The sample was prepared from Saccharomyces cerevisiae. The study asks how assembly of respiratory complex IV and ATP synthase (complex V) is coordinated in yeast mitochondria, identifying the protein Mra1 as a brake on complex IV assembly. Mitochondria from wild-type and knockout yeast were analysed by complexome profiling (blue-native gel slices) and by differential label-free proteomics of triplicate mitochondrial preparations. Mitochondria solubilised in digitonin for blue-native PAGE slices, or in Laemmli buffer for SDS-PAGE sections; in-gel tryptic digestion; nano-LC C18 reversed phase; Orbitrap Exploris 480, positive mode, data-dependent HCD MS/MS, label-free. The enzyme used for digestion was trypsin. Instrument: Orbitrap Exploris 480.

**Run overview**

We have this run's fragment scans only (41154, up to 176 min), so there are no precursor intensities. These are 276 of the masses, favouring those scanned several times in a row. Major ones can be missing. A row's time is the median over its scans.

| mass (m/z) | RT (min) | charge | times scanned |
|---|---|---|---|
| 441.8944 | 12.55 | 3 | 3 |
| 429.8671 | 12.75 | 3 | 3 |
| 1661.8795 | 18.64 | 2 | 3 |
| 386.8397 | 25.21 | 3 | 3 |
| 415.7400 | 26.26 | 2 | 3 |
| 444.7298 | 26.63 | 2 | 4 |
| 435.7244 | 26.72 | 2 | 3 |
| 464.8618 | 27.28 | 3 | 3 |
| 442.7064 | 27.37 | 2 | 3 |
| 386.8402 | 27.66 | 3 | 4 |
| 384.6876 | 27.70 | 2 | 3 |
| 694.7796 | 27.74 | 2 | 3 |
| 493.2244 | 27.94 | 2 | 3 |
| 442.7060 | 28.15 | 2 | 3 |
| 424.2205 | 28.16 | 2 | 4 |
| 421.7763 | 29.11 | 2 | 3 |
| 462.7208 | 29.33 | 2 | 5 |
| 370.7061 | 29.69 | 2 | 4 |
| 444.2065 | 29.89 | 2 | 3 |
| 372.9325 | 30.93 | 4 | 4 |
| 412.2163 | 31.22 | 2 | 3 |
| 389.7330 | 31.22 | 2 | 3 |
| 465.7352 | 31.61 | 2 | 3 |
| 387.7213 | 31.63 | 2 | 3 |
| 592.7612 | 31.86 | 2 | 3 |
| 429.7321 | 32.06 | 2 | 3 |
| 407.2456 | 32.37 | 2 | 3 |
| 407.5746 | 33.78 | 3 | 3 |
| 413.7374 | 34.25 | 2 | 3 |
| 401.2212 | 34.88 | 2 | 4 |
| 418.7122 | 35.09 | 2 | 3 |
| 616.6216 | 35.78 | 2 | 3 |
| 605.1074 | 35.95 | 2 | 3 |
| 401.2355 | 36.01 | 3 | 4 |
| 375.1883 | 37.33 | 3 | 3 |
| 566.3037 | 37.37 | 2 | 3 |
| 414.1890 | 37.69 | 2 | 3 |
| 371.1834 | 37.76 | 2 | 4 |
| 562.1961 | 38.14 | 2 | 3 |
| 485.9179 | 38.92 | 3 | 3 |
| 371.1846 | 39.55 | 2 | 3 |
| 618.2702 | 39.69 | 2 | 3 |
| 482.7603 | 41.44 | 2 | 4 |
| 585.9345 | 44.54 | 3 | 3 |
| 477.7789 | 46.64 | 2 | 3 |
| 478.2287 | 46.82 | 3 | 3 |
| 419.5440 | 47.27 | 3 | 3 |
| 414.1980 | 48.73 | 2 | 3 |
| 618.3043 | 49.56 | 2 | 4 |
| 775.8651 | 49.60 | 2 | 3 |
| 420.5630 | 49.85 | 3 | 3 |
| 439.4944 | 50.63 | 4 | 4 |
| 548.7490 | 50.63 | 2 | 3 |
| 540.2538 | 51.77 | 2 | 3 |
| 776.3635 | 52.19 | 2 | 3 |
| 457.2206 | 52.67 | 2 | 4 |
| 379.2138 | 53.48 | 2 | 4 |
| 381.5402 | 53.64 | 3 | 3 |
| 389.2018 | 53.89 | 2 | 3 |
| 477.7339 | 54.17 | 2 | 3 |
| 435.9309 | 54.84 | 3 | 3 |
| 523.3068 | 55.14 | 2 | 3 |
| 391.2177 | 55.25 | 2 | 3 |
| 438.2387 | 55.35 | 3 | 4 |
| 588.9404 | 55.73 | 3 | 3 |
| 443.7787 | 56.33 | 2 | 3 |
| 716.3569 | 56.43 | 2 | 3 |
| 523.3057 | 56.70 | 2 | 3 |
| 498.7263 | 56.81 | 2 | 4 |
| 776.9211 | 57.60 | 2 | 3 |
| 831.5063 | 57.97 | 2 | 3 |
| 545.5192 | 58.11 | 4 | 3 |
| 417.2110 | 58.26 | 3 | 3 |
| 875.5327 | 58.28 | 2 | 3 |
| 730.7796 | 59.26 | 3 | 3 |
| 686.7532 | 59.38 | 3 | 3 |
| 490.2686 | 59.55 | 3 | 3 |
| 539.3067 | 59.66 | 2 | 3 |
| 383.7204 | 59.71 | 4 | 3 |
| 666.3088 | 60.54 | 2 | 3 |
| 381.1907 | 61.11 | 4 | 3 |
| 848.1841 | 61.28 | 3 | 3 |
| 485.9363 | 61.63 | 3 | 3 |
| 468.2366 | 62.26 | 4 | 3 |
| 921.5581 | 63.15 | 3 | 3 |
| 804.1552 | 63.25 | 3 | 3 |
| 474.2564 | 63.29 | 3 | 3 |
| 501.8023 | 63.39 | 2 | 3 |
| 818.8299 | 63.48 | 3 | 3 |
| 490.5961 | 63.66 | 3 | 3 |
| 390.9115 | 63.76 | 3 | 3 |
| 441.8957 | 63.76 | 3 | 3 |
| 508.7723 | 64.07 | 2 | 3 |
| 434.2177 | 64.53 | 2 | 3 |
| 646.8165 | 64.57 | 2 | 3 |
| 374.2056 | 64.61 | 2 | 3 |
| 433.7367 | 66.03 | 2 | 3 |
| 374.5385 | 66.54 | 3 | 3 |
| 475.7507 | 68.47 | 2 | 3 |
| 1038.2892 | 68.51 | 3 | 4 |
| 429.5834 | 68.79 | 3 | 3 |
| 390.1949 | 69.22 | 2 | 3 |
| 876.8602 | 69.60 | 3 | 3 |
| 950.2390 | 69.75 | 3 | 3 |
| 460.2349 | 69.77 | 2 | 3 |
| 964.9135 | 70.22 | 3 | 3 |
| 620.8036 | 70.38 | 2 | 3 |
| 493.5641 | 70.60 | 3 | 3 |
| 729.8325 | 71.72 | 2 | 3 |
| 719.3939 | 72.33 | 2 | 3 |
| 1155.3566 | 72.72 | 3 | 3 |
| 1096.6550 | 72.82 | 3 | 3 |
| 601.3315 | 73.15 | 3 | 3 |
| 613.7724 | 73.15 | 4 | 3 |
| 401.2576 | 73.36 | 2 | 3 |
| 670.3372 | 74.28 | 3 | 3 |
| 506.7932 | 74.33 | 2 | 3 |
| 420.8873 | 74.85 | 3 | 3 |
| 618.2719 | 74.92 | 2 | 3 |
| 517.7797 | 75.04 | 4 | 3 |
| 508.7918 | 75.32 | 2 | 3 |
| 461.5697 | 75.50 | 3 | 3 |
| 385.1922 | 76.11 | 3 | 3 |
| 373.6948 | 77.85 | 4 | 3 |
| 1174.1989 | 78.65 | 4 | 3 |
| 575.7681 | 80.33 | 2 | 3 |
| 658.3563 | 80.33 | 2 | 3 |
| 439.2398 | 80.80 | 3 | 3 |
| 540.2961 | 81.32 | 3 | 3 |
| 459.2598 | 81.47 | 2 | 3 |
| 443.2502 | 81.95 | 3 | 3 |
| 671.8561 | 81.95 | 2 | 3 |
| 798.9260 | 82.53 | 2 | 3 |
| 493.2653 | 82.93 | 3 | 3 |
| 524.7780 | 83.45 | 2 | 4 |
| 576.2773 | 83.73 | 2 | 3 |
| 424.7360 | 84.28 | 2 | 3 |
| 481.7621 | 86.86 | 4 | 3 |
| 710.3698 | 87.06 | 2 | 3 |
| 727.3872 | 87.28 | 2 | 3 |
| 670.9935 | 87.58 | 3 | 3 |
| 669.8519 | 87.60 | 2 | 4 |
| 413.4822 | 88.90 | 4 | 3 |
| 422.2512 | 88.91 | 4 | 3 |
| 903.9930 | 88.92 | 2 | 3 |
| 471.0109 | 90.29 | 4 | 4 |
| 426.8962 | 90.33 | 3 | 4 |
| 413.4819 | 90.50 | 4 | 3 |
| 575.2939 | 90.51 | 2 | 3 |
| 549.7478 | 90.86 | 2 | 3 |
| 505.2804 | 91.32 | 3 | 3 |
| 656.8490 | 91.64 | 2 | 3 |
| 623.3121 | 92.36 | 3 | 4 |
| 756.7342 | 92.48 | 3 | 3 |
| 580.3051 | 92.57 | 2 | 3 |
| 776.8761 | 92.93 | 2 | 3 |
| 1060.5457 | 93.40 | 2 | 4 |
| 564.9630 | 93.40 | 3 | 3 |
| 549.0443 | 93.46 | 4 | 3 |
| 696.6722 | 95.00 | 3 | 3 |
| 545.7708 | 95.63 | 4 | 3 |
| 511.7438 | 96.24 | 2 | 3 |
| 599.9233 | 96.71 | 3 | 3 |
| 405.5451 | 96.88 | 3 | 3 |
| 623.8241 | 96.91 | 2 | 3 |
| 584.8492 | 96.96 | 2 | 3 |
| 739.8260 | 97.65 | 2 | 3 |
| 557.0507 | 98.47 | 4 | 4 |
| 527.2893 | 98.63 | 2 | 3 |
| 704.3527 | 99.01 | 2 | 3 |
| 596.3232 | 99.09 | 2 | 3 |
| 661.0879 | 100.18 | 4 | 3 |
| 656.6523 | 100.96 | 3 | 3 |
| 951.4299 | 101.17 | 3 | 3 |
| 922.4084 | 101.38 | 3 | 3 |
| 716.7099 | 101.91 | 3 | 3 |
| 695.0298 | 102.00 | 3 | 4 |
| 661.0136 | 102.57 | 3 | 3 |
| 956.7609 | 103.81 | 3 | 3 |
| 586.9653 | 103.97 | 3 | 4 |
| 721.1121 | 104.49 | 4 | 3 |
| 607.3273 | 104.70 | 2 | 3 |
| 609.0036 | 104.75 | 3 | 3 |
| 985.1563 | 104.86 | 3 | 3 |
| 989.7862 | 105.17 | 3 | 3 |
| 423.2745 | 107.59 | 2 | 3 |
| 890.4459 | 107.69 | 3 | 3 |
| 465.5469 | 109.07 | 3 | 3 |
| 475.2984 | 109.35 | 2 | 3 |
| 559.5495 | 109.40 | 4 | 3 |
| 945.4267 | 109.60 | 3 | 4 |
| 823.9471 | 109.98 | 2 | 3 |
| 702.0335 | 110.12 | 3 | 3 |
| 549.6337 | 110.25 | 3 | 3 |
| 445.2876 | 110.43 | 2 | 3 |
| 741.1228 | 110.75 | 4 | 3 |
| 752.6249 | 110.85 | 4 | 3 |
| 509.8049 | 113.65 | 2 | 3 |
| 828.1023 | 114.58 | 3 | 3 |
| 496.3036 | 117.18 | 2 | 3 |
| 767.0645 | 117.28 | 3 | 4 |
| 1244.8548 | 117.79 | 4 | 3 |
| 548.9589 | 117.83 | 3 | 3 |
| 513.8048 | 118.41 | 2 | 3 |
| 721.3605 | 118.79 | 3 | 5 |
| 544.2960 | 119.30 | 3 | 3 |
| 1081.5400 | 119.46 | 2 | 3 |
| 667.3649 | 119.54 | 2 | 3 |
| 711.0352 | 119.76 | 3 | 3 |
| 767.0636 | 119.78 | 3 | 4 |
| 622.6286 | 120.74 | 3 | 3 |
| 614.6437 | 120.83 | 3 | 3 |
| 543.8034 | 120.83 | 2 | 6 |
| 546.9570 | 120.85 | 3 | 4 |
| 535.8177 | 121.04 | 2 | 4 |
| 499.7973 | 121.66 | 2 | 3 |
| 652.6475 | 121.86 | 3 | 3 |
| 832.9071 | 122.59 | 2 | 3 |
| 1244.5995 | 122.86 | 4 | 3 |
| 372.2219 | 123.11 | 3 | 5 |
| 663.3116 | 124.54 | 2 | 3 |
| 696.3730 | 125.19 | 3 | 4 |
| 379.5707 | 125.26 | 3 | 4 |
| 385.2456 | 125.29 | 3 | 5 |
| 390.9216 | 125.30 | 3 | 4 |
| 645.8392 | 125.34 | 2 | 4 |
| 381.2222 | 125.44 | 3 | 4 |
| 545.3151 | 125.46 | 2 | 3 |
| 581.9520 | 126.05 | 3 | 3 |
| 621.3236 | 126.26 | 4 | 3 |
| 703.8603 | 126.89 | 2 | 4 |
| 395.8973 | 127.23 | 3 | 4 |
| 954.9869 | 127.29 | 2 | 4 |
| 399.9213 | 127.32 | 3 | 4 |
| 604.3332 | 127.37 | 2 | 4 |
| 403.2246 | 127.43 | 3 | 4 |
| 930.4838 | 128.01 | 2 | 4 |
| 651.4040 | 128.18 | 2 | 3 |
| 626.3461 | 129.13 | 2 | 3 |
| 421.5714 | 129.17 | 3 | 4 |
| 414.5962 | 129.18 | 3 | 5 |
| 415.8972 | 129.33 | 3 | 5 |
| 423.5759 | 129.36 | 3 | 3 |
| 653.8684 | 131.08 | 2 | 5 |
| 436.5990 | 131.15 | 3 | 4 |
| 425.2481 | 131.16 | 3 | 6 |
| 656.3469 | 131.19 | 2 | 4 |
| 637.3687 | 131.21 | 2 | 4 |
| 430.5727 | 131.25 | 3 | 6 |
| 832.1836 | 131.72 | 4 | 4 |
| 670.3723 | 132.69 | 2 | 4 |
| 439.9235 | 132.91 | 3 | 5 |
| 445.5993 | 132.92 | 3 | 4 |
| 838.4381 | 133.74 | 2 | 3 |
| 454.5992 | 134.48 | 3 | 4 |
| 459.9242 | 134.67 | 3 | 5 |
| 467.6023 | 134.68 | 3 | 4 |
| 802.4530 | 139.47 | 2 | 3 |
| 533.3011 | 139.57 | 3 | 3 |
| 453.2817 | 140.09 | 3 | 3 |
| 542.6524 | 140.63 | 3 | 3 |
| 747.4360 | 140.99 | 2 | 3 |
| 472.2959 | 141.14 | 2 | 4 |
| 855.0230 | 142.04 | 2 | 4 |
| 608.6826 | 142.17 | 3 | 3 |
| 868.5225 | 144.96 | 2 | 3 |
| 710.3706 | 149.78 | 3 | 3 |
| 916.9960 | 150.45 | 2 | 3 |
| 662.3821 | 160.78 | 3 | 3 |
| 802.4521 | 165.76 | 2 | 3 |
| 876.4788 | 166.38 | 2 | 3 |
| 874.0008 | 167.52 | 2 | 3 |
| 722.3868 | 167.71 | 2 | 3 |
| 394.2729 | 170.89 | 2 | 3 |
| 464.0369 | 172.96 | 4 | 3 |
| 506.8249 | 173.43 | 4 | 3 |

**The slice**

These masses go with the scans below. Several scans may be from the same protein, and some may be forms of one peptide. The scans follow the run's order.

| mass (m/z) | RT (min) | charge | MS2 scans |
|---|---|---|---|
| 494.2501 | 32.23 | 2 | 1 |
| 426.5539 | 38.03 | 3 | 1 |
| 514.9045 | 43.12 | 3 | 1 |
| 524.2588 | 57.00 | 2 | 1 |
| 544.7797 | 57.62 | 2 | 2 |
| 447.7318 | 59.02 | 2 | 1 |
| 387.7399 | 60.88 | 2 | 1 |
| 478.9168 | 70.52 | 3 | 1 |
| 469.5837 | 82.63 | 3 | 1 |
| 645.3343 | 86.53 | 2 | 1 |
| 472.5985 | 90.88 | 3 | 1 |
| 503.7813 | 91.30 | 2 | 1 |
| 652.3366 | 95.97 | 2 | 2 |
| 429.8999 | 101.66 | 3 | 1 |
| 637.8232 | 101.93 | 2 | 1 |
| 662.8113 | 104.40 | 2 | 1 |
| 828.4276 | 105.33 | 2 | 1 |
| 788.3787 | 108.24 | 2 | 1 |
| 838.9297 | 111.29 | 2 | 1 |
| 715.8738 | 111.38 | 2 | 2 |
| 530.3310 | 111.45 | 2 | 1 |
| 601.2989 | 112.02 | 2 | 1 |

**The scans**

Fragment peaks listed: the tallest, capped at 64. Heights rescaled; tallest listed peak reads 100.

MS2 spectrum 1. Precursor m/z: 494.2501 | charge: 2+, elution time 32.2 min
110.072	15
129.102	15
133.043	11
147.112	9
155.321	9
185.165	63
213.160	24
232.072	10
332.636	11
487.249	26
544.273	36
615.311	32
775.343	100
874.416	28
Fragment ions: 147.112 -> y1 +K, 487.249 -> y4 +PNE, 544.273 -> y5 +G, 615.311 -> y6 +A, 775.343 -> y7 +C(+57.02), 874.416 -> y8 +V, 213.160 -> b2 +IV, 129.102 -> y1-H2O, 185.165 -> a2, 133.043 -> immonium C(cam)
Putative peptide: IVC(+57.02)AGPNEK
Assignment confidence: secure, 99%
Other contenders: none in contention

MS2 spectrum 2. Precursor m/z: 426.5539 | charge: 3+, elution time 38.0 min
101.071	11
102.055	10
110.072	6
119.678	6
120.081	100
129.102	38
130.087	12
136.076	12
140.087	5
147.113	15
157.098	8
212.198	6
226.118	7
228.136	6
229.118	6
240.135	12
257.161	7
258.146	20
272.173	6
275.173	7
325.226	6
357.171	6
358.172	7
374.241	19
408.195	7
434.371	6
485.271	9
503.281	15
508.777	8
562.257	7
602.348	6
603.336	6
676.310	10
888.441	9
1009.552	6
Fragment ions: 147.113 -> y1 +K, 275.173 -> y2 +Q, 374.241 -> y3 +V, 503.281 -> y4 +E, 602.348 -> y5 +V, 888.441 -> y8 +DGN, 508.777 -> y9^2 +K, 562.257 -> b5, 676.310 -> b6 +N, 129.102 -> y1-H2O, 130.087 -> y1-NH3, 257.161 -> y2-H2O, 258.146 -> y2-NH3, 485.271 -> y4-H2O, 228.136 -> int(VQ), 229.118 -> int(VE), 358.172 -> int(NKD), 101.071 -> immonium Q, 102.055 -> immonium E, 120.081 -> immonium F
Putative peptide: FNKDGNVEVQK
Assignment confidence: secure, 99%
Other contenders: none in contention

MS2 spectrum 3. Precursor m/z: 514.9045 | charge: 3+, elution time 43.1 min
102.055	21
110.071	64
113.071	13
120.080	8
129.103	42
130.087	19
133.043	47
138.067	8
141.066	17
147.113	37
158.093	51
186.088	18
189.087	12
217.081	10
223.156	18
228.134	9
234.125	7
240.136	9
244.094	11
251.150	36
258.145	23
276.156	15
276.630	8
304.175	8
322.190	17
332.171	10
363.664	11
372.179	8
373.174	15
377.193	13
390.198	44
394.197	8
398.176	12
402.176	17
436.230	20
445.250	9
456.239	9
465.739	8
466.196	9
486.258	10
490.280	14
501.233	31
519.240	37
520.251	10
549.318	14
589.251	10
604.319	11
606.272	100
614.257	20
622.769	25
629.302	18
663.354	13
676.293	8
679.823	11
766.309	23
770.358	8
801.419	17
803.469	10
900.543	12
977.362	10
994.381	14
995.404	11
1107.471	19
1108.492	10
Fragment ions: 147.113 -> y1 +K, 276.156 -> y2 +E, 390.198 -> y3 +N, 519.240 -> y4 +E, 606.272 -> y5 +S, 766.309 -> y6 +C(+57.02), 994.381 -> y8 +NN, 1107.471 -> y9 +I, 622.769 -> y10^2 +H, 186.088 -> b2 +NA, 436.230 -> b4 +LH, 549.318 -> b5 +I, 663.354 -> b6 +N, 129.103 -> y1-H2O, 130.087 -> y1-NH3, 258.145 -> y2-H2O, 373.174 -> y3-NH3, 501.233 -> y4-H2O, 589.251 -> y5-NH3, 977.362 -> y8-NH3, 614.257 -> y10-NH3^2, 158.093 -> a2, 189.087 -> int(SE-CO), 217.081 -> int(SE), 223.156 -> int(LH-CO), 228.134 -> int(IN), 244.094 -> int(EN), 251.150 -> int(LH), 322.190 -> int(ALH), 102.055 -> immonium E, 110.071 -> immonium H, 133.043 -> immonium C(cam)
Putative peptide: NALHINNC(+57.02)SENEK
Assignment confidence: secure, 99%
Other contenders: none in contention

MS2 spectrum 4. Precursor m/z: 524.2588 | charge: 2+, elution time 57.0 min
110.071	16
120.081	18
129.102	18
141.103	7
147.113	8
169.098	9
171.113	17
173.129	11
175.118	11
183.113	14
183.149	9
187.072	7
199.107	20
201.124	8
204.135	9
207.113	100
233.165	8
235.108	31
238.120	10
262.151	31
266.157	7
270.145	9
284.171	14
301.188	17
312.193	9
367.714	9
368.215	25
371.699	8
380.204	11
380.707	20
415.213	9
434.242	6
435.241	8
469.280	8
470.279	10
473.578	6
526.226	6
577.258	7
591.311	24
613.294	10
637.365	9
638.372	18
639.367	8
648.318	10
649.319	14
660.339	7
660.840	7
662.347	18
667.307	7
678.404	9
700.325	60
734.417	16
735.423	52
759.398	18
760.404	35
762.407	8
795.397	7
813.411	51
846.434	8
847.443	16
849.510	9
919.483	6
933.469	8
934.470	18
Fragment ions: 147.113 -> y1 +K, 284.171 -> y2 +H, 613.294 -> y5 +EEA, 700.325 -> y6 +S, 813.411 -> y7 +L, 235.108 -> b2 +SF, 129.102 -> y1-H2O, 795.397 -> y7-H2O, 207.113 -> a2, 110.071 -> immonium H, 120.081 -> immonium F
Putative peptide: SFLSEEAHK
Assignment confidence: secure, 99%
Other contenders: none in contention

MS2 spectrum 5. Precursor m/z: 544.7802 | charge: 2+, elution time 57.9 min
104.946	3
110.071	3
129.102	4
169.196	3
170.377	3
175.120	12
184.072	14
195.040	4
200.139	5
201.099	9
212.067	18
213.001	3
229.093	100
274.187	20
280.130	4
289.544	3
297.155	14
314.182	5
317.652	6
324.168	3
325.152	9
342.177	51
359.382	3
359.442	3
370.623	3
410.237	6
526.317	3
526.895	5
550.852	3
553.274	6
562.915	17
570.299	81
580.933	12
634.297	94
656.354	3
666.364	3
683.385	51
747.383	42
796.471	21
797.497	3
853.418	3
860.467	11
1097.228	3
Fragment ions: 175.120 -> y1 +R, 634.297 -> y5, 317.652 -> y5^2, 747.383 -> y6 +L, 860.467 -> y7 +I, 229.093 -> b2 +NN, 342.177 -> b3 +I, 666.364 -> b6 +LPN, 570.299 -> y5-CH4SO, 683.385 -> y6-CH4SO, 796.471 -> y7-CH4SO, 212.067 -> b2-NH3, 324.168 -> b3-H2O, 325.152 -> b3-NH3, 201.099 -> a2, 314.182 -> a3
Putative peptide: NNILPNTM(+15.99)R
Assignment confidence: secure, 99%
Other contenders: none in contention

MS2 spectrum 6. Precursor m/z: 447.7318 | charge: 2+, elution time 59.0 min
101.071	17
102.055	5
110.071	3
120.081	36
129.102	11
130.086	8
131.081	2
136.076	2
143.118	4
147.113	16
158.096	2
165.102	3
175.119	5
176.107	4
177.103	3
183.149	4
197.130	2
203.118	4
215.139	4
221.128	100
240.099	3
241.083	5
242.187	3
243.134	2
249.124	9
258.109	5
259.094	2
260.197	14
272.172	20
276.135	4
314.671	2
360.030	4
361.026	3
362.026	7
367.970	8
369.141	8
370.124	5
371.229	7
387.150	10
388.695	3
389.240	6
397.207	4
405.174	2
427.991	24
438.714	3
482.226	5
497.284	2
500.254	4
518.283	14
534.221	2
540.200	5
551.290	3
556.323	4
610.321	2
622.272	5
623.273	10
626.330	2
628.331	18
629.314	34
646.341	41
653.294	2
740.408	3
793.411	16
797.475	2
Fragment ions: 147.113 -> y1 +K, 260.197 -> y2 +L, 389.240 -> y3 +E, 518.283 -> y4 +E, 646.341 -> y5 +Q, 793.411 -> y6 +F, 397.207 -> y6^2, 249.124 -> b2 +TF, 129.102 -> y1-H2O, 130.086 -> y1-NH3, 242.187 -> y2-H2O, 371.229 -> y3-H2O, 628.331 -> y5-H2O, 629.314 -> y5-NH3, 314.671 -> y5-H2O^2, 388.695 -> y6-NH3^2, 221.128 -> a2, 215.139 -> int(EL-CO), 240.099 -> int(QE-H2O), 241.083 -> int(EE-H2O), 243.134 -> int(EL), 258.109 -> int(QE), 259.094 -> int(EE), 276.135 -> int(FQ), 369.141 -> int(QEE-H2O), 387.150 -> int(QEE), 534.221 -> int(FQEE), 101.071 -> immonium Q, 102.055 -> immonium E, 120.081 -> immonium F
Putative peptide: TFQEELK
Assignment confidence: secure, 99%
Other contenders: none in contention

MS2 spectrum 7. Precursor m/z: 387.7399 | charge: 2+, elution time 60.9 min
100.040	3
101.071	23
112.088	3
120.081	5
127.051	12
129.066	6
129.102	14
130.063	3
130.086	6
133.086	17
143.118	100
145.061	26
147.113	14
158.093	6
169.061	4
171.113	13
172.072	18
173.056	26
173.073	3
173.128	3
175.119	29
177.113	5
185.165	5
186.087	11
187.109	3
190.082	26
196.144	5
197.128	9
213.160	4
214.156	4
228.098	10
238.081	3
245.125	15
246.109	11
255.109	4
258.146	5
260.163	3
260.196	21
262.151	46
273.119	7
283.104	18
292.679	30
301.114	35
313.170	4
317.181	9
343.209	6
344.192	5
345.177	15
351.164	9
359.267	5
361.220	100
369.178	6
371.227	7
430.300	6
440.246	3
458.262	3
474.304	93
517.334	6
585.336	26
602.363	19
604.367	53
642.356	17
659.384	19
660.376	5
Fragment ions: 147.113 -> y1 +K, 260.196 -> y2 +L, 359.267 -> y3 +V, 430.300 -> y4 +A, 517.334 -> y5 +S, 604.367 -> y6 +S, 171.113 -> b2 +GL, 258.146 -> b3 +S, 345.177 -> b4 +S, 129.102 -> y1-H2O, 130.086 -> y1-NH3, 143.118 -> a2, 317.181 -> a4, 228.098 -> int(SSA-H2O), 246.109 -> int(SSA), 371.227 -> int(SAVL)
Putative peptide: GLSSAVLK
Assignment confidence: secure, 99%
Other contenders: none in contention

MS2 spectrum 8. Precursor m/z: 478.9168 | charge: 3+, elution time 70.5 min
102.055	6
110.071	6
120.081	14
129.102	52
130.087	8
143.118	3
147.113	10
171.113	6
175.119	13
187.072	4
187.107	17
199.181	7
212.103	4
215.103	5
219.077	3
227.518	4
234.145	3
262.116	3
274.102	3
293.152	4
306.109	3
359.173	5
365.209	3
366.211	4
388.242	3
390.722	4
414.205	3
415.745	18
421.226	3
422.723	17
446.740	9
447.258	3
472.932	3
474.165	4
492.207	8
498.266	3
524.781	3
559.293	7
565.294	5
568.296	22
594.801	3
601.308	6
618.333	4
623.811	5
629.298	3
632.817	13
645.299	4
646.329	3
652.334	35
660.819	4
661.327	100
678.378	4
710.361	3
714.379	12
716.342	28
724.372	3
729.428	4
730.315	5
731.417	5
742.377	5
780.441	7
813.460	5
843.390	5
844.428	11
Fragment ions: 175.119 -> y1 +R, 388.242 -> y3 +GR, 618.333 -> y5 +TE, 731.417 -> y6 +I, 366.211 -> y6^2, 415.745 -> y7^2 +V, 524.781 -> y8^2 +W(+31.99), 568.296 -> y9^2 +S, 632.817 -> y10^2 +E, 661.327 -> y11^2 +G, 171.113 -> b2 +IG, 601.308 -> y5-NH3, 813.460 -> y7-NH3, 559.293 -> y9-H2O^2, 623.811 -> y10-H2O^2, 143.118 -> a2, 187.072 -> int(GE), 274.102 -> int(GES), 306.109 -> int(SW(+31.99)), 102.055 -> immonium E
Putative peptide: IGESW(+31.99)VITEGRR
Assignment confidence: probable, 90%
Other contenders: none in contention

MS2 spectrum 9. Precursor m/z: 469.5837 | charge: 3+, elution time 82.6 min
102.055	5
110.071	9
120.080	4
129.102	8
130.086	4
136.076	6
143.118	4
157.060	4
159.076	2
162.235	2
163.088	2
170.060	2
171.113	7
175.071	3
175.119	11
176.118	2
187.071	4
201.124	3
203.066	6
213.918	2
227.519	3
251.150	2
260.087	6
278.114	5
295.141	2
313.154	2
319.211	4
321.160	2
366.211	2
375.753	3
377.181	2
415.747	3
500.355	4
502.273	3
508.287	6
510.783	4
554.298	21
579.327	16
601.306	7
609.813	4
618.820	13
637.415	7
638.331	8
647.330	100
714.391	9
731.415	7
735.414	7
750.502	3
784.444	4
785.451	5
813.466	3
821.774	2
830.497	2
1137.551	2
Relative to scan 8, this peptide measures about 28.00 Da lighter. The peaks in common include that scan's b2, y1, y6, y6^2 and y7^2. Shifted by that mass, divided by the ion's charge: scan 8's y8^2 to 510.783, y9^2 to 554.298, y10^2 to 618.820, y11^2 to 647.330.
Fragment ions: 175.119 -> y1 +R, 731.415 -> y6, 366.211 -> y6^2, 415.747 -> y7^2 +V, 510.783 -> y8^2 +W(+3.99), 554.298 -> y9^2 +S, 618.820 -> y10^2 +E, 647.330 -> y11^2 +G, 171.113 -> b2 +IG, 601.306 -> y5-NH3, 714.391 -> y6-NH3, 813.466 -> y7-NH3, 502.273 -> y8-NH3^2, 609.813 -> y10-H2O^2, 638.331 -> y11-H2O^2, 143.118 -> a2, 159.076 -> int(GE-CO), 187.071 -> int(GE), 278.114 -> int(SW(+3.99)), 377.181 -> int(SW(+3.99)V), 102.055 -> immonium E
Putative peptide: IGESW(+3.99)VITEGRR
Assignment confidence: probable, 90%
Other contenders: none in contention

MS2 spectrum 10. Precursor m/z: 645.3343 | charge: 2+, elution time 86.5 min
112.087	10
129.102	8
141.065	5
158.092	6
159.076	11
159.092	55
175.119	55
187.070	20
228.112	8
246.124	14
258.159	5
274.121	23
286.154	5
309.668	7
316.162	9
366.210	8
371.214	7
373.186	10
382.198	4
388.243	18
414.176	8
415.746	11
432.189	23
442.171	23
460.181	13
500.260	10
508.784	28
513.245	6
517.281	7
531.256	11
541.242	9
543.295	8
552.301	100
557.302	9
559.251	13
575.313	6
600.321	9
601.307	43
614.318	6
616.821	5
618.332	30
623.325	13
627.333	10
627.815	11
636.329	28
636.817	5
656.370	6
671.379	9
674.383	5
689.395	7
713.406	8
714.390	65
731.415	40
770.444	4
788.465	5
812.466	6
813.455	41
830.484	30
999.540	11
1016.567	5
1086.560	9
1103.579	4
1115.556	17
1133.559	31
Against scan 9, the neutral mass is about 117.08 Da lighter. The peaks in common include that scan's y1, y6, y6^2 and y7^2.
Fragment ions: 175.119 -> y1 +R, 388.243 -> y3 +GR, 517.281 -> y4 +E, 618.332 -> y5 +T, 309.668 -> y5^2, 731.415 -> y6 +I, 366.210 -> y6^2, 830.484 -> y7 +V, 415.746 -> y7^2, 1016.567 -> y8 +W, 508.784 -> y8^2, 552.301 -> y9^2 +S, 616.821 -> y10^2 +E, 187.070 -> b2 +GE, 460.181 -> b4 +SW, 559.251 -> b5 +V, 1115.556 -> b10, 158.092 -> y1-NH3, 371.214 -> y3-NH3, 500.260 -> y4-NH3, 600.321 -> y5-H2O, 601.307 -> y5-NH3, 713.406 -> y6-H2O, 714.390 -> y6-NH3, 812.466 -> y7-H2O, 813.455 -> y7-NH3, 999.540 -> y8-NH3, 1086.560 -> y9-NH3, 543.295 -> y9-H2O^2, 442.171 -> b4-H2O, 541.242 -> b5-H2O, 159.076 -> a2, 432.189 -> a4, 531.256 -> a5, 636.329 -> parent-H2O^2, 636.817 -> parent-NH3^2, 246.124 -> int(SW-CO), 258.159 -> int(WV-CO), 274.121 -> int(SW), 286.154 -> int(WV), 373.186 -> int(SWV), 112.087 -> immonium R-NH3, 159.092 -> immonium W
Putative peptide: GESWVITEGRR
Assignment confidence: secure, 99%
Other contenders: none in contention

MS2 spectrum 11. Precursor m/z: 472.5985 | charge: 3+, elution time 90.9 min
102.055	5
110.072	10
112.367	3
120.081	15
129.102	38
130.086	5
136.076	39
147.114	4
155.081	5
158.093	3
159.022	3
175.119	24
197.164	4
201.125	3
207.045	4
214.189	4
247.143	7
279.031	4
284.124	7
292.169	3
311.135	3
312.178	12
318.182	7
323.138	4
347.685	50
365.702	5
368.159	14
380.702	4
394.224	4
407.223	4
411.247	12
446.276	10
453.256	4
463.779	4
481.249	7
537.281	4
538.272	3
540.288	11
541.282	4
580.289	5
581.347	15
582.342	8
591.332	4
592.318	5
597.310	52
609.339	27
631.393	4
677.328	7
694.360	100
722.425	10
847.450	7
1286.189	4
Fragment ions: 175.119 -> y1 +R, 312.178 -> y2 +H, 411.247 -> y3 +V, 540.288 -> y4 +E, 597.310 -> y5 +G, 694.360 -> y6 +P, 347.685 -> y6^2, 446.276 -> b4, 609.339 -> b5 +Y, 722.425 -> b6 +L, 158.093 -> y1-NH3, 394.224 -> y3-NH3, 580.289 -> y5-NH3, 591.332 -> b5-H2O, 592.318 -> b5-NH3, 214.189 -> a2, 581.347 -> a5, 155.081 -> int(PG), 284.124 -> int(PGE), 318.182 -> int(IGF), 368.159 -> int(GFY), 102.055 -> immonium E, 110.072 -> immonium H, 120.081 -> immonium F, 136.076 -> immonium Y
Putative peptide: KIGFYLPGEVHR
Assignment confidence: secure, 99%
Other contenders: none in contention

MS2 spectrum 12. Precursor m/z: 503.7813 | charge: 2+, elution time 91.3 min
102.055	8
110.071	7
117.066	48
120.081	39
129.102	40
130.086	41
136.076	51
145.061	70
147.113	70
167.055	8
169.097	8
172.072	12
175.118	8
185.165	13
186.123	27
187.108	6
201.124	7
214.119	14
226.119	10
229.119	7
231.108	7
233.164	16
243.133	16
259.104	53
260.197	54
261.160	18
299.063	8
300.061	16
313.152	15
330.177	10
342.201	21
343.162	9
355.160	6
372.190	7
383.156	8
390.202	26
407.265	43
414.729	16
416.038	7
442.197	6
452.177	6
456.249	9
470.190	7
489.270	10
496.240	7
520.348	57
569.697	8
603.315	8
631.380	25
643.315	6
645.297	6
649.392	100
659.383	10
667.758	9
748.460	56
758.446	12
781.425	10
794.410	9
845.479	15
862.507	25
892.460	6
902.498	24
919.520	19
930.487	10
Fragment ions: 147.113 -> y1 +K, 260.197 -> y2 +I, 407.265 -> y3 +F, 520.348 -> y4 +L, 649.392 -> y5 +E, 748.460 -> y6 +V, 862.507 -> y7 +N, 919.520 -> y8 +G, 145.061 -> b2 +SG, 259.104 -> b3 +N, 129.102 -> y1-H2O, 130.086 -> y1-NH3, 631.380 -> y5-H2O, 845.479 -> y7-NH3, 902.498 -> y8-NH3, 470.190 -> b5-NH3, 117.066 -> a2, 231.108 -> a3, 172.072 -> int(GN), 186.123 -> int(NV-CO), 201.124 -> int(VE-CO), 214.119 -> int(NV), 229.119 -> int(VE), 233.164 -> int(LF-CO), 243.133 -> int(EL), 261.160 -> int(LF), 342.201 -> int(VEL), 343.162 -> int(NVE), 372.190 -> int(ELF-H2O), 390.202 -> int(ELF), 489.270 -> int(VELF), 102.055 -> immonium E, 120.081 -> immonium F
Putative peptide: SGNVELFIK
Assignment confidence: secure, 99%
Other contenders: none in contention

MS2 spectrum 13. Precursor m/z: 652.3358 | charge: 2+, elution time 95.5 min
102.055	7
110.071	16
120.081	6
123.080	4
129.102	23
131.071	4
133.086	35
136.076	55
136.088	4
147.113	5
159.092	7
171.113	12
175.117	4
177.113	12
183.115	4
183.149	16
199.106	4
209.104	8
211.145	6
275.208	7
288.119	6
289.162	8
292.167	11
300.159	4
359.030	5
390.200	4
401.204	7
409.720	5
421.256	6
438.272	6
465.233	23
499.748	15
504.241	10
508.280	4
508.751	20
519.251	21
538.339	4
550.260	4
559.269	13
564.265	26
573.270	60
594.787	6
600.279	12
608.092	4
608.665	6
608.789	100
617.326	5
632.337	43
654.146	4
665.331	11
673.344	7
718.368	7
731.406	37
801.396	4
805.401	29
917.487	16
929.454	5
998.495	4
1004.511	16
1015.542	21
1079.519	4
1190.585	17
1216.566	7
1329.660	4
Fragment ions: 175.117 -> y1 +R, 519.251 -> y4 +TE(+57.02)G, 632.337 -> y5 +I, 731.406 -> y6 +V, 917.487 -> y7 +W, 1004.511 -> y8 +S, 1190.585 -> y10 +GE, 171.113 -> b2 +IG, 300.159 -> b3 +E, 573.270 -> b5 +SW, 401.204 -> int(ITE(+57.02)), 102.055 -> immonium E, 159.092 -> immonium W
Putative peptide: IGESWVITE(+57.02)GR
Assignment confidence: uncertain, 45%
Other contenders: something unlisted (uncertain, 55%)

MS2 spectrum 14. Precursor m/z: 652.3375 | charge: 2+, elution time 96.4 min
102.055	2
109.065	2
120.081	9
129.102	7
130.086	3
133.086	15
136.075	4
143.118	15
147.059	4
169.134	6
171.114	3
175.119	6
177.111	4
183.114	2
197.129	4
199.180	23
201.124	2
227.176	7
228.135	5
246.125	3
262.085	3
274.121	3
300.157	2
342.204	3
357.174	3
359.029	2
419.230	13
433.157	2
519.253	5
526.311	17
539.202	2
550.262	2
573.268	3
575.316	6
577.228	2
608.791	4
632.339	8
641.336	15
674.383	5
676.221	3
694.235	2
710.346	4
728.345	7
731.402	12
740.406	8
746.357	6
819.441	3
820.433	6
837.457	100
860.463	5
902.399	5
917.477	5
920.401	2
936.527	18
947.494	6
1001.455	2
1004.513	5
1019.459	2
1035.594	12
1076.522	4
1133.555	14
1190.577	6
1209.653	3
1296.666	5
Fragment ions: 175.119 -> y1 +R, 519.253 -> y4 +TE(+57.02)G, 632.339 -> y5 +I, 731.402 -> y6 +V, 917.477 -> y7 +W, 1004.513 -> y8 +S, 1133.555 -> y9 +E, 1190.577 -> y10 +G, 171.114 -> b2 +IG, 300.157 -> b3 +E, 573.268 -> b5 +SW, 143.118 -> a2, 102.055 -> immonium E
Putative peptide: IGESWVITE(+57.02)GR
Assignment confidence: favoured, 65%
Other contenders: something unlisted (outside chance, 35%)

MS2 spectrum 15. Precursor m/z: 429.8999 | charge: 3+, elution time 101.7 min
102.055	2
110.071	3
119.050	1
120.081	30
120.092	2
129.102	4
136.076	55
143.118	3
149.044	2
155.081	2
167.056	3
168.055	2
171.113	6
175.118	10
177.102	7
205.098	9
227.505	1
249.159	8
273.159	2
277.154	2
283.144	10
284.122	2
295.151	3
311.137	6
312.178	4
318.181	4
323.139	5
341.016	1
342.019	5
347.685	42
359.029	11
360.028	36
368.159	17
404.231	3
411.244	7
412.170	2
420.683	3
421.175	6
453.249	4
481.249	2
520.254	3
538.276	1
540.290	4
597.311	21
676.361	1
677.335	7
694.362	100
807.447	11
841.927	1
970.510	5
Against scan 11, the neutral mass is about 128.10 Da lighter. Recurring here: scan 11's y1, y2, y3, y4, y5, y6 and y6^2. Moved by the same mass: that scan's b4 to 318.181 (b3 here), b5 to 481.249 (b4 here).
Fragment ions: 175.118 -> y1 +R, 312.178 -> y2 +H, 411.244 -> y3 +V, 540.290 -> y4 +E, 597.311 -> y5 +G, 694.362 -> y6 +P, 347.685 -> y6^2, 807.447 -> y7 +L, 404.231 -> y7^2, 970.510 -> y8 +Y, 171.113 -> b2 +IG, 318.181 -> b3 +F, 481.249 -> b4 +Y, 295.151 -> y2-NH3, 677.335 -> y6-NH3, 143.118 -> a2, 453.249 -> a4, 155.081 -> int(PG), 177.102 -> int(GF-CO), 205.098 -> int(GF), 249.159 -> int(YL-CO), 277.154 -> int(YL), 283.144 -> int(FY-CO), 284.122 -> int(PGE), 311.137 -> int(FY), 368.159 -> int(GFY), 520.254 -> int(PGEVH), 102.055 -> immonium E, 110.071 -> immonium H, 120.081 -> immonium F, 136.076 -> immonium Y
Putative peptide: IGFYLPGEVHR
Assignment confidence: secure, 99%
Other contenders: none in contention

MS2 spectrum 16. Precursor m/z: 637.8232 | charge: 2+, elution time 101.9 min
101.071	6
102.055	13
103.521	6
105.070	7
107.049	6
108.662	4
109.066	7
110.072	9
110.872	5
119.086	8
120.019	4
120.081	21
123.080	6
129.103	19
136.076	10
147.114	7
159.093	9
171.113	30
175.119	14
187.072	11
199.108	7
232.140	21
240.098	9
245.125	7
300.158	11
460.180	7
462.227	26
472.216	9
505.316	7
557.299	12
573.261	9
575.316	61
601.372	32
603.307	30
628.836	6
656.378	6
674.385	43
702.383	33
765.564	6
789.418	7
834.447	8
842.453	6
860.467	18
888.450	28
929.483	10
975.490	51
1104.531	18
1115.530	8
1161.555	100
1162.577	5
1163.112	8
Fragment ions: 175.119 -> y1 +R, 232.140 -> y2 +G, 462.227 -> y4 +TE, 575.316 -> y5 +I, 674.385 -> y6 +V, 860.467 -> y7 +W, 975.490 -> y8 +S(+27.99), 1104.531 -> y9 +E, 1161.555 -> y10 +G, 171.113 -> b2 +IG, 300.158 -> b3 +E, 557.299 -> y5-H2O, 656.378 -> y6-H2O, 842.453 -> y7-H2O, 187.072 -> int(GE), 102.055 -> immonium E, 159.093 -> immonium W
Putative peptide: IGES(+27.99)WVITEGR
Assignment confidence: probable, 85%
Other contenders: something unlisted (outside chance, 15%)

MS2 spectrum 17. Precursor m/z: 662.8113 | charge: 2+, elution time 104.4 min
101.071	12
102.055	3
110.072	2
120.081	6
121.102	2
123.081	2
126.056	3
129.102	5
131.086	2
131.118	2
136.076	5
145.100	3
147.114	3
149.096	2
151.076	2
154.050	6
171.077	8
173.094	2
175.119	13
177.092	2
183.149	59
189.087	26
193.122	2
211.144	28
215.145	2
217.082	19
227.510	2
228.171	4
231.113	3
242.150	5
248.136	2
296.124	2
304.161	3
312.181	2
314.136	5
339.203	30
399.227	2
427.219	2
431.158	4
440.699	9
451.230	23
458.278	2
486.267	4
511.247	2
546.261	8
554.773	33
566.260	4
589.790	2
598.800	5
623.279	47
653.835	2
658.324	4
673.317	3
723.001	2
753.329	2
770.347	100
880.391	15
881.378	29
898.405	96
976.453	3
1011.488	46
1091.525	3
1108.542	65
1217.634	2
Fragment ions: 175.119 -> y1 +R, 304.161 -> y2 +E, 451.230 -> y3 +F, 566.260 -> y4 +D, 623.279 -> y5 +G, 770.347 -> y6 +F, 898.405 -> y7 +Q, 1011.488 -> y8 +L, 1108.542 -> y9 +P, 554.773 -> y9^2, 217.082 -> b2 +SE, 314.136 -> b3 +P, 427.219 -> b4 +L, 880.391 -> y7-H2O, 881.378 -> y7-NH3, 440.699 -> y7-H2O^2, 1091.525 -> y9-NH3, 546.261 -> y9-NH3^2, 296.124 -> b3-H2O, 189.087 -> a2, 399.227 -> a4, 183.149 -> int(PL-CO), 211.144 -> int(PL), 242.150 -> int(LQ), 339.203 -> int(PLQ), 486.267 -> int(PLQF), 658.324 -> int(PLQFGD), 101.071 -> immonium Q, 102.055 -> immonium E, 120.081 -> immonium F
Putative peptide: SEPLQFGDFER
Assignment confidence: secure, 99%
Other contenders: none in contention

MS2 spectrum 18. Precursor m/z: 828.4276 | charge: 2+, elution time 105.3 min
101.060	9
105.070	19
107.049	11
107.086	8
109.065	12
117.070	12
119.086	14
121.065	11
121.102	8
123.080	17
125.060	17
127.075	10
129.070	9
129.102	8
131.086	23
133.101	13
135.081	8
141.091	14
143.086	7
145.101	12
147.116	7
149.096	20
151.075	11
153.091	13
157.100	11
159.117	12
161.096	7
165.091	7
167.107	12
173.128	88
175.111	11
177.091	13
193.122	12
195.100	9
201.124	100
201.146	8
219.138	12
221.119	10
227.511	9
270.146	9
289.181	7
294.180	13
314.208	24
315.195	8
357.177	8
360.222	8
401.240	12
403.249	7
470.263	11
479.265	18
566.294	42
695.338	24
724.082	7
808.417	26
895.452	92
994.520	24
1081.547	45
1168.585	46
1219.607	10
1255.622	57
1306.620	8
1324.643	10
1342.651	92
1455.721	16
Fragment ions: 294.180 -> y2 +FK, 479.265 -> y4 +GQ, 566.294 -> y5 +S, 695.338 -> y6 +E, 808.417 -> y7 +L, 895.452 -> y8 +S, 994.520 -> y9 +V, 1081.547 -> y10 +S, 1168.585 -> y11 +S, 1255.622 -> y12 +S, 1342.651 -> y13 +S, 1455.721 -> y14 +L, 201.124 -> b2 +SL, 314.208 -> b3 +L, 401.240 -> b4 +S, 129.102 -> y1-H2O, 1324.643 -> y13-H2O, 470.263 -> b5-H2O, 173.128 -> a2
Putative peptide: SLLSSSSVSLESGQFK
Assignment confidence: secure, 99%
Other contenders: none in contention

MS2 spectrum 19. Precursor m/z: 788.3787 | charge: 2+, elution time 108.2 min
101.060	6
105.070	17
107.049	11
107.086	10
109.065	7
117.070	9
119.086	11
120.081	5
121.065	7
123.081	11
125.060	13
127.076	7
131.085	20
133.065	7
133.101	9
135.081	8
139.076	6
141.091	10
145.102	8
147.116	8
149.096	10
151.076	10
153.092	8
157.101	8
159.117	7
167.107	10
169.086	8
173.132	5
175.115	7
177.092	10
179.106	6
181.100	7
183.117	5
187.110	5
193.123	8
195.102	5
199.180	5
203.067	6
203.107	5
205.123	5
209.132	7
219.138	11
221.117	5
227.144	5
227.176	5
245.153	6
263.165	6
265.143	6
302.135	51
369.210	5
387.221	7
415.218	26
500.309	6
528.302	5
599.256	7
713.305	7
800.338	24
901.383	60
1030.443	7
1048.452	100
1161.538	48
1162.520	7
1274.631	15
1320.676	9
Fragment ions: 599.256 -> y4, 713.305 -> y5 +N, 800.338 -> y6 +S, 901.383 -> y7 +T, 1048.452 -> y8 +F, 1161.538 -> y9 +L, 1274.631 -> y10 +L, 203.067 -> b2 +SD, 302.135 -> b3 +V, 415.218 -> b4 +L, 528.302 -> b5 +L, 1030.443 -> y8-H2O, 387.221 -> a4, 500.309 -> a5, 199.180 -> int(LL-CO), 227.176 -> int(LL), 120.081 -> immonium F
Putative peptide: SDVLLFTSNYC(+57.02)TR
Assignment confidence: secure, 99%
Other contenders: none in contention

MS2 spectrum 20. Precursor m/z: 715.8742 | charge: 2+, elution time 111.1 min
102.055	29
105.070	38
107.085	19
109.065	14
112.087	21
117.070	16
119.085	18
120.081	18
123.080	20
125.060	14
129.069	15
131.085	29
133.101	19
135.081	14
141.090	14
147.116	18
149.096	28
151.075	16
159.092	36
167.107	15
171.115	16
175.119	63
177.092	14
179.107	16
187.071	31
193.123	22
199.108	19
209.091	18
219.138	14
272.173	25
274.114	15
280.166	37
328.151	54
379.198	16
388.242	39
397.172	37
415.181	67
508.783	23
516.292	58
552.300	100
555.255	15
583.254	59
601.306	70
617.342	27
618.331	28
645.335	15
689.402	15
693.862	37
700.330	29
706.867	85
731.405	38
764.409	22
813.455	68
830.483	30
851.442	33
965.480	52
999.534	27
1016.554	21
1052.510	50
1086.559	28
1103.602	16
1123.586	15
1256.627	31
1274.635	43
Compared with scan 16, this peptide measures about 156.10 Da heavier. Recurring here: that scan's y1. Moved by the same mass: that scan's y2 to 388.242 (y3 here), y4 to 618.331 (y5 here), y6 to 830.483 (y7 here), y7 to 1016.554 (y8 here).
Fragment ions: 175.119 -> y1 +R, 388.242 -> y3 +GR, 618.331 -> y5 +TE, 830.483 -> y7 +VI, 1016.554 -> y8 +W, 508.783 -> y8^2, 1103.602 -> y9 +S, 552.300 -> y9^2, 645.335 -> y11^2 +GE, 199.108 -> b2 +(+27.99)-IG, 328.151 -> b3 +E, 415.181 -> b4 +S, 700.330 -> b6 +WV, 1256.627 -> b11, 601.306 -> y5-NH3, 813.455 -> y7-NH3, 999.534 -> y8-NH3, 1086.559 -> y9-NH3, 397.172 -> b4-H2O, 583.254 -> b5-H2O, 171.115 -> a2, 706.867 -> parent-H2O^2, 187.071 -> int(GE), 102.055 -> immonium E, 112.087 -> immonium R-NH3, 159.092 -> immonium W
Putative peptide: (+27.99)-IGESWVITEGRR
Assignment confidence: probable, 90%
Other contenders: none in contention

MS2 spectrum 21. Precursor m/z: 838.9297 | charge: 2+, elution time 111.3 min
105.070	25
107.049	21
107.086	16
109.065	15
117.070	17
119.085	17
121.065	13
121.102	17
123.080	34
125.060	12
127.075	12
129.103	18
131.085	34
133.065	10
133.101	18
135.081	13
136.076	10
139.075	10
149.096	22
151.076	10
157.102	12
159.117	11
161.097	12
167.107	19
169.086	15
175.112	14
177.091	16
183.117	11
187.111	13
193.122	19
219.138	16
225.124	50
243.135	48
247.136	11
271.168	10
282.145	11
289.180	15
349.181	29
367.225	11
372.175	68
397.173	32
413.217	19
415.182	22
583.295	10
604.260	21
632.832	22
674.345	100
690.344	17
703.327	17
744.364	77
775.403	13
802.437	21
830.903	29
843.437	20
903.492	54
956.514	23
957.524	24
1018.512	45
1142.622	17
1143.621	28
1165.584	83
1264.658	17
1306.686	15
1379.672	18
Fragment ions: 413.217 -> y3 +HEK, 744.364 -> y6 +PAY, 843.437 -> y7 +V, 956.514 -> y8 +I, 1142.622 -> y10 +SV, 243.135 -> b2 +(+42.01)-SI, 372.175 -> b3 +E, 1264.658 -> b11, 129.103 -> y1-H2O, 225.124 -> b2-H2O, 604.260 -> b5-H2O, 703.327 -> b6-H2O, 136.076 -> immonium Y, 957.524 -> y8 iso1
Putative peptide: (+42.01)-SIEYSVIVPAYHEK
Assignment confidence: secure, 99%
Other contenders: none in contention

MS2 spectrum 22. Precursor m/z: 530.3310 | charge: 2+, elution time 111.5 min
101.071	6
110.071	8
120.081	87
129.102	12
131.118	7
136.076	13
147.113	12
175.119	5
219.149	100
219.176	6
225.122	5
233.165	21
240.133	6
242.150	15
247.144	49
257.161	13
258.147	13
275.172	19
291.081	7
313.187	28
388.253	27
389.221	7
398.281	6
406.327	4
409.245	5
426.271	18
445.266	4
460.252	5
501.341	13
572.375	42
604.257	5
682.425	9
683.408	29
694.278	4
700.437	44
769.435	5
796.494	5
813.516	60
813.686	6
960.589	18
Fragment ions: 147.113 -> y1 +K, 275.172 -> y2 +Q, 388.253 -> y3 +L, 501.341 -> y4 +L, 572.375 -> y5 +A, 700.437 -> y6 +Q, 813.516 -> y7 +I, 960.589 -> y8 +F, 247.144 -> b2 +VF, 129.102 -> y1-H2O, 257.161 -> y2-H2O, 258.147 -> y2-NH3, 683.408 -> y6-NH3, 796.494 -> y7-NH3, 219.149 -> a2, 242.150 -> int(IQ), 313.187 -> int(IQA), 389.221 -> int(FIQ), 426.271 -> int(IQAL), 460.252 -> int(FIQA), 101.071 -> immonium Q, 120.081 -> immonium F
Putative peptide: VFIQALLQK
Assignment confidence: secure, 99%
Other contenders: none in contention

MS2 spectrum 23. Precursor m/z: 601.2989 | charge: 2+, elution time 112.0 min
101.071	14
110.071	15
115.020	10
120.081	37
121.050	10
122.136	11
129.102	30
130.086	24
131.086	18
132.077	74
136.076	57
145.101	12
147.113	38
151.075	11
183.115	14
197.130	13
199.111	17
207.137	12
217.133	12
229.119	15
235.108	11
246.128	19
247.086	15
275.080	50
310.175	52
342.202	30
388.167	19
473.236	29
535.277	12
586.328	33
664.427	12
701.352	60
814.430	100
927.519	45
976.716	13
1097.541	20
Fragment ions: 147.113 -> y1 +K, 310.175 -> y2 +Y, 473.236 -> y3 +Y, 586.328 -> y4 +L, 701.352 -> y5 +D, 814.430 -> y6 +L, 927.519 -> y7 +L, 275.080 -> b2 +NC(+57.02), 388.167 -> b3 +L, 129.102 -> y1-H2O, 130.086 -> y1-NH3, 535.277 -> y8-H2O^2, 247.086 -> a2, 229.119 -> int(LD), 342.202 -> int(LLD), 136.076 -> immonium Y
Putative peptide: NC(+57.02)LLDLYYK
Assignment confidence: secure, 99%
Other contenders: none in contention

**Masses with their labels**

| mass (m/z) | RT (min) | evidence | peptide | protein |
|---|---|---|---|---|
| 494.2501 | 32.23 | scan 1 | IVC(+57.02)AGPNEK | GLR1 |
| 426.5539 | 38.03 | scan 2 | FNKDGNVEVQK | GLR1 |
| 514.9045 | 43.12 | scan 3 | NALHINNC(+57.02)SENEK | ATP22 |
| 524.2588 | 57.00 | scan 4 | SFLSEEAHK | ATP22 |
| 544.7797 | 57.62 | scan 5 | NNILPNTM(+15.99)R | ATP22 |
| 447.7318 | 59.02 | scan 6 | TFQEELK | ATP22 |
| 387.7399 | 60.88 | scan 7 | GLSSAVLK | DPM1 |
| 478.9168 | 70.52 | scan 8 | IGESW(+31.99)VITEGRR | COX26 |
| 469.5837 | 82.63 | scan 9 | IGESW(+3.99)VITEGRR | COX26 |
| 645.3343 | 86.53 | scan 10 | GESWVITEGRR | COX26 |
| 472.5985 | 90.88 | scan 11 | KIGFYLPGEVHR | ATP22 |
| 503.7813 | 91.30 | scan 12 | SGNVELFIK | ATP22 |
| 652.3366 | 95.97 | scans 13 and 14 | IGESWVITE(+57.02)GR (uncertain) | COX26, if the peptide is right |
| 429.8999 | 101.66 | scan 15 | IGFYLPGEVHR | ATP22 |
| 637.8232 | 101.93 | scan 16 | IGES(+27.99)WVITEGR | COX26 |
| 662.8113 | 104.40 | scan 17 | SEPLQFGDFER | ATP22 |
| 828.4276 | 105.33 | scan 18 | SLLSSSSVSLESGQFK | ATP22 |
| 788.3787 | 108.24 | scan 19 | SDVLLFTSNYC(+57.02)TR | ATP22 |
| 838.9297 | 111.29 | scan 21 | (+42.01)-SIEYSVIVPAYHEK | DPM1 |
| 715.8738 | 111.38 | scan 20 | (+27.99)-IGESWVITEGRR | COX26 |
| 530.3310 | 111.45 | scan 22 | VFIQALLQK | ATP22 |
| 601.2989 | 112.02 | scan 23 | NC(+57.02)LLDLYYK | ATP22 |

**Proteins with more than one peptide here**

- Scans 1 and 2: 2 peptides of Glutathione reductase (GLR1, P41921). These scans cover residues 141-151 and 426-434 of its 483 residues.
- Scans 3, 4, 5, 6, 11, 12, 15, 17, 18, 19, 22 and 23: 12 peptides of Mitochondrial translation factor ATP22 (ATP22, P50273). These scans cover residues 56-66, 112-124, 145-156, 177-189, 251-259, 292-307, 431-439, 455-479 and 482-490 of its 684 residues.
- Scans 7 and 21: 2 peptides of Dolichol-phosphate mannosyltransferase (DPM1, P14020). These scans cover residues 2-15 and 74-81 of its 267 residues.
- Scans 8, 9, 10, 16 and 20: 3 peptides of Cytochrome c oxidase subunit 26, mitochondrial (COX26, Q2V2P9). These scans cover residues 24-35 of its 66 residues. Scans 13 and 14 may belong here too.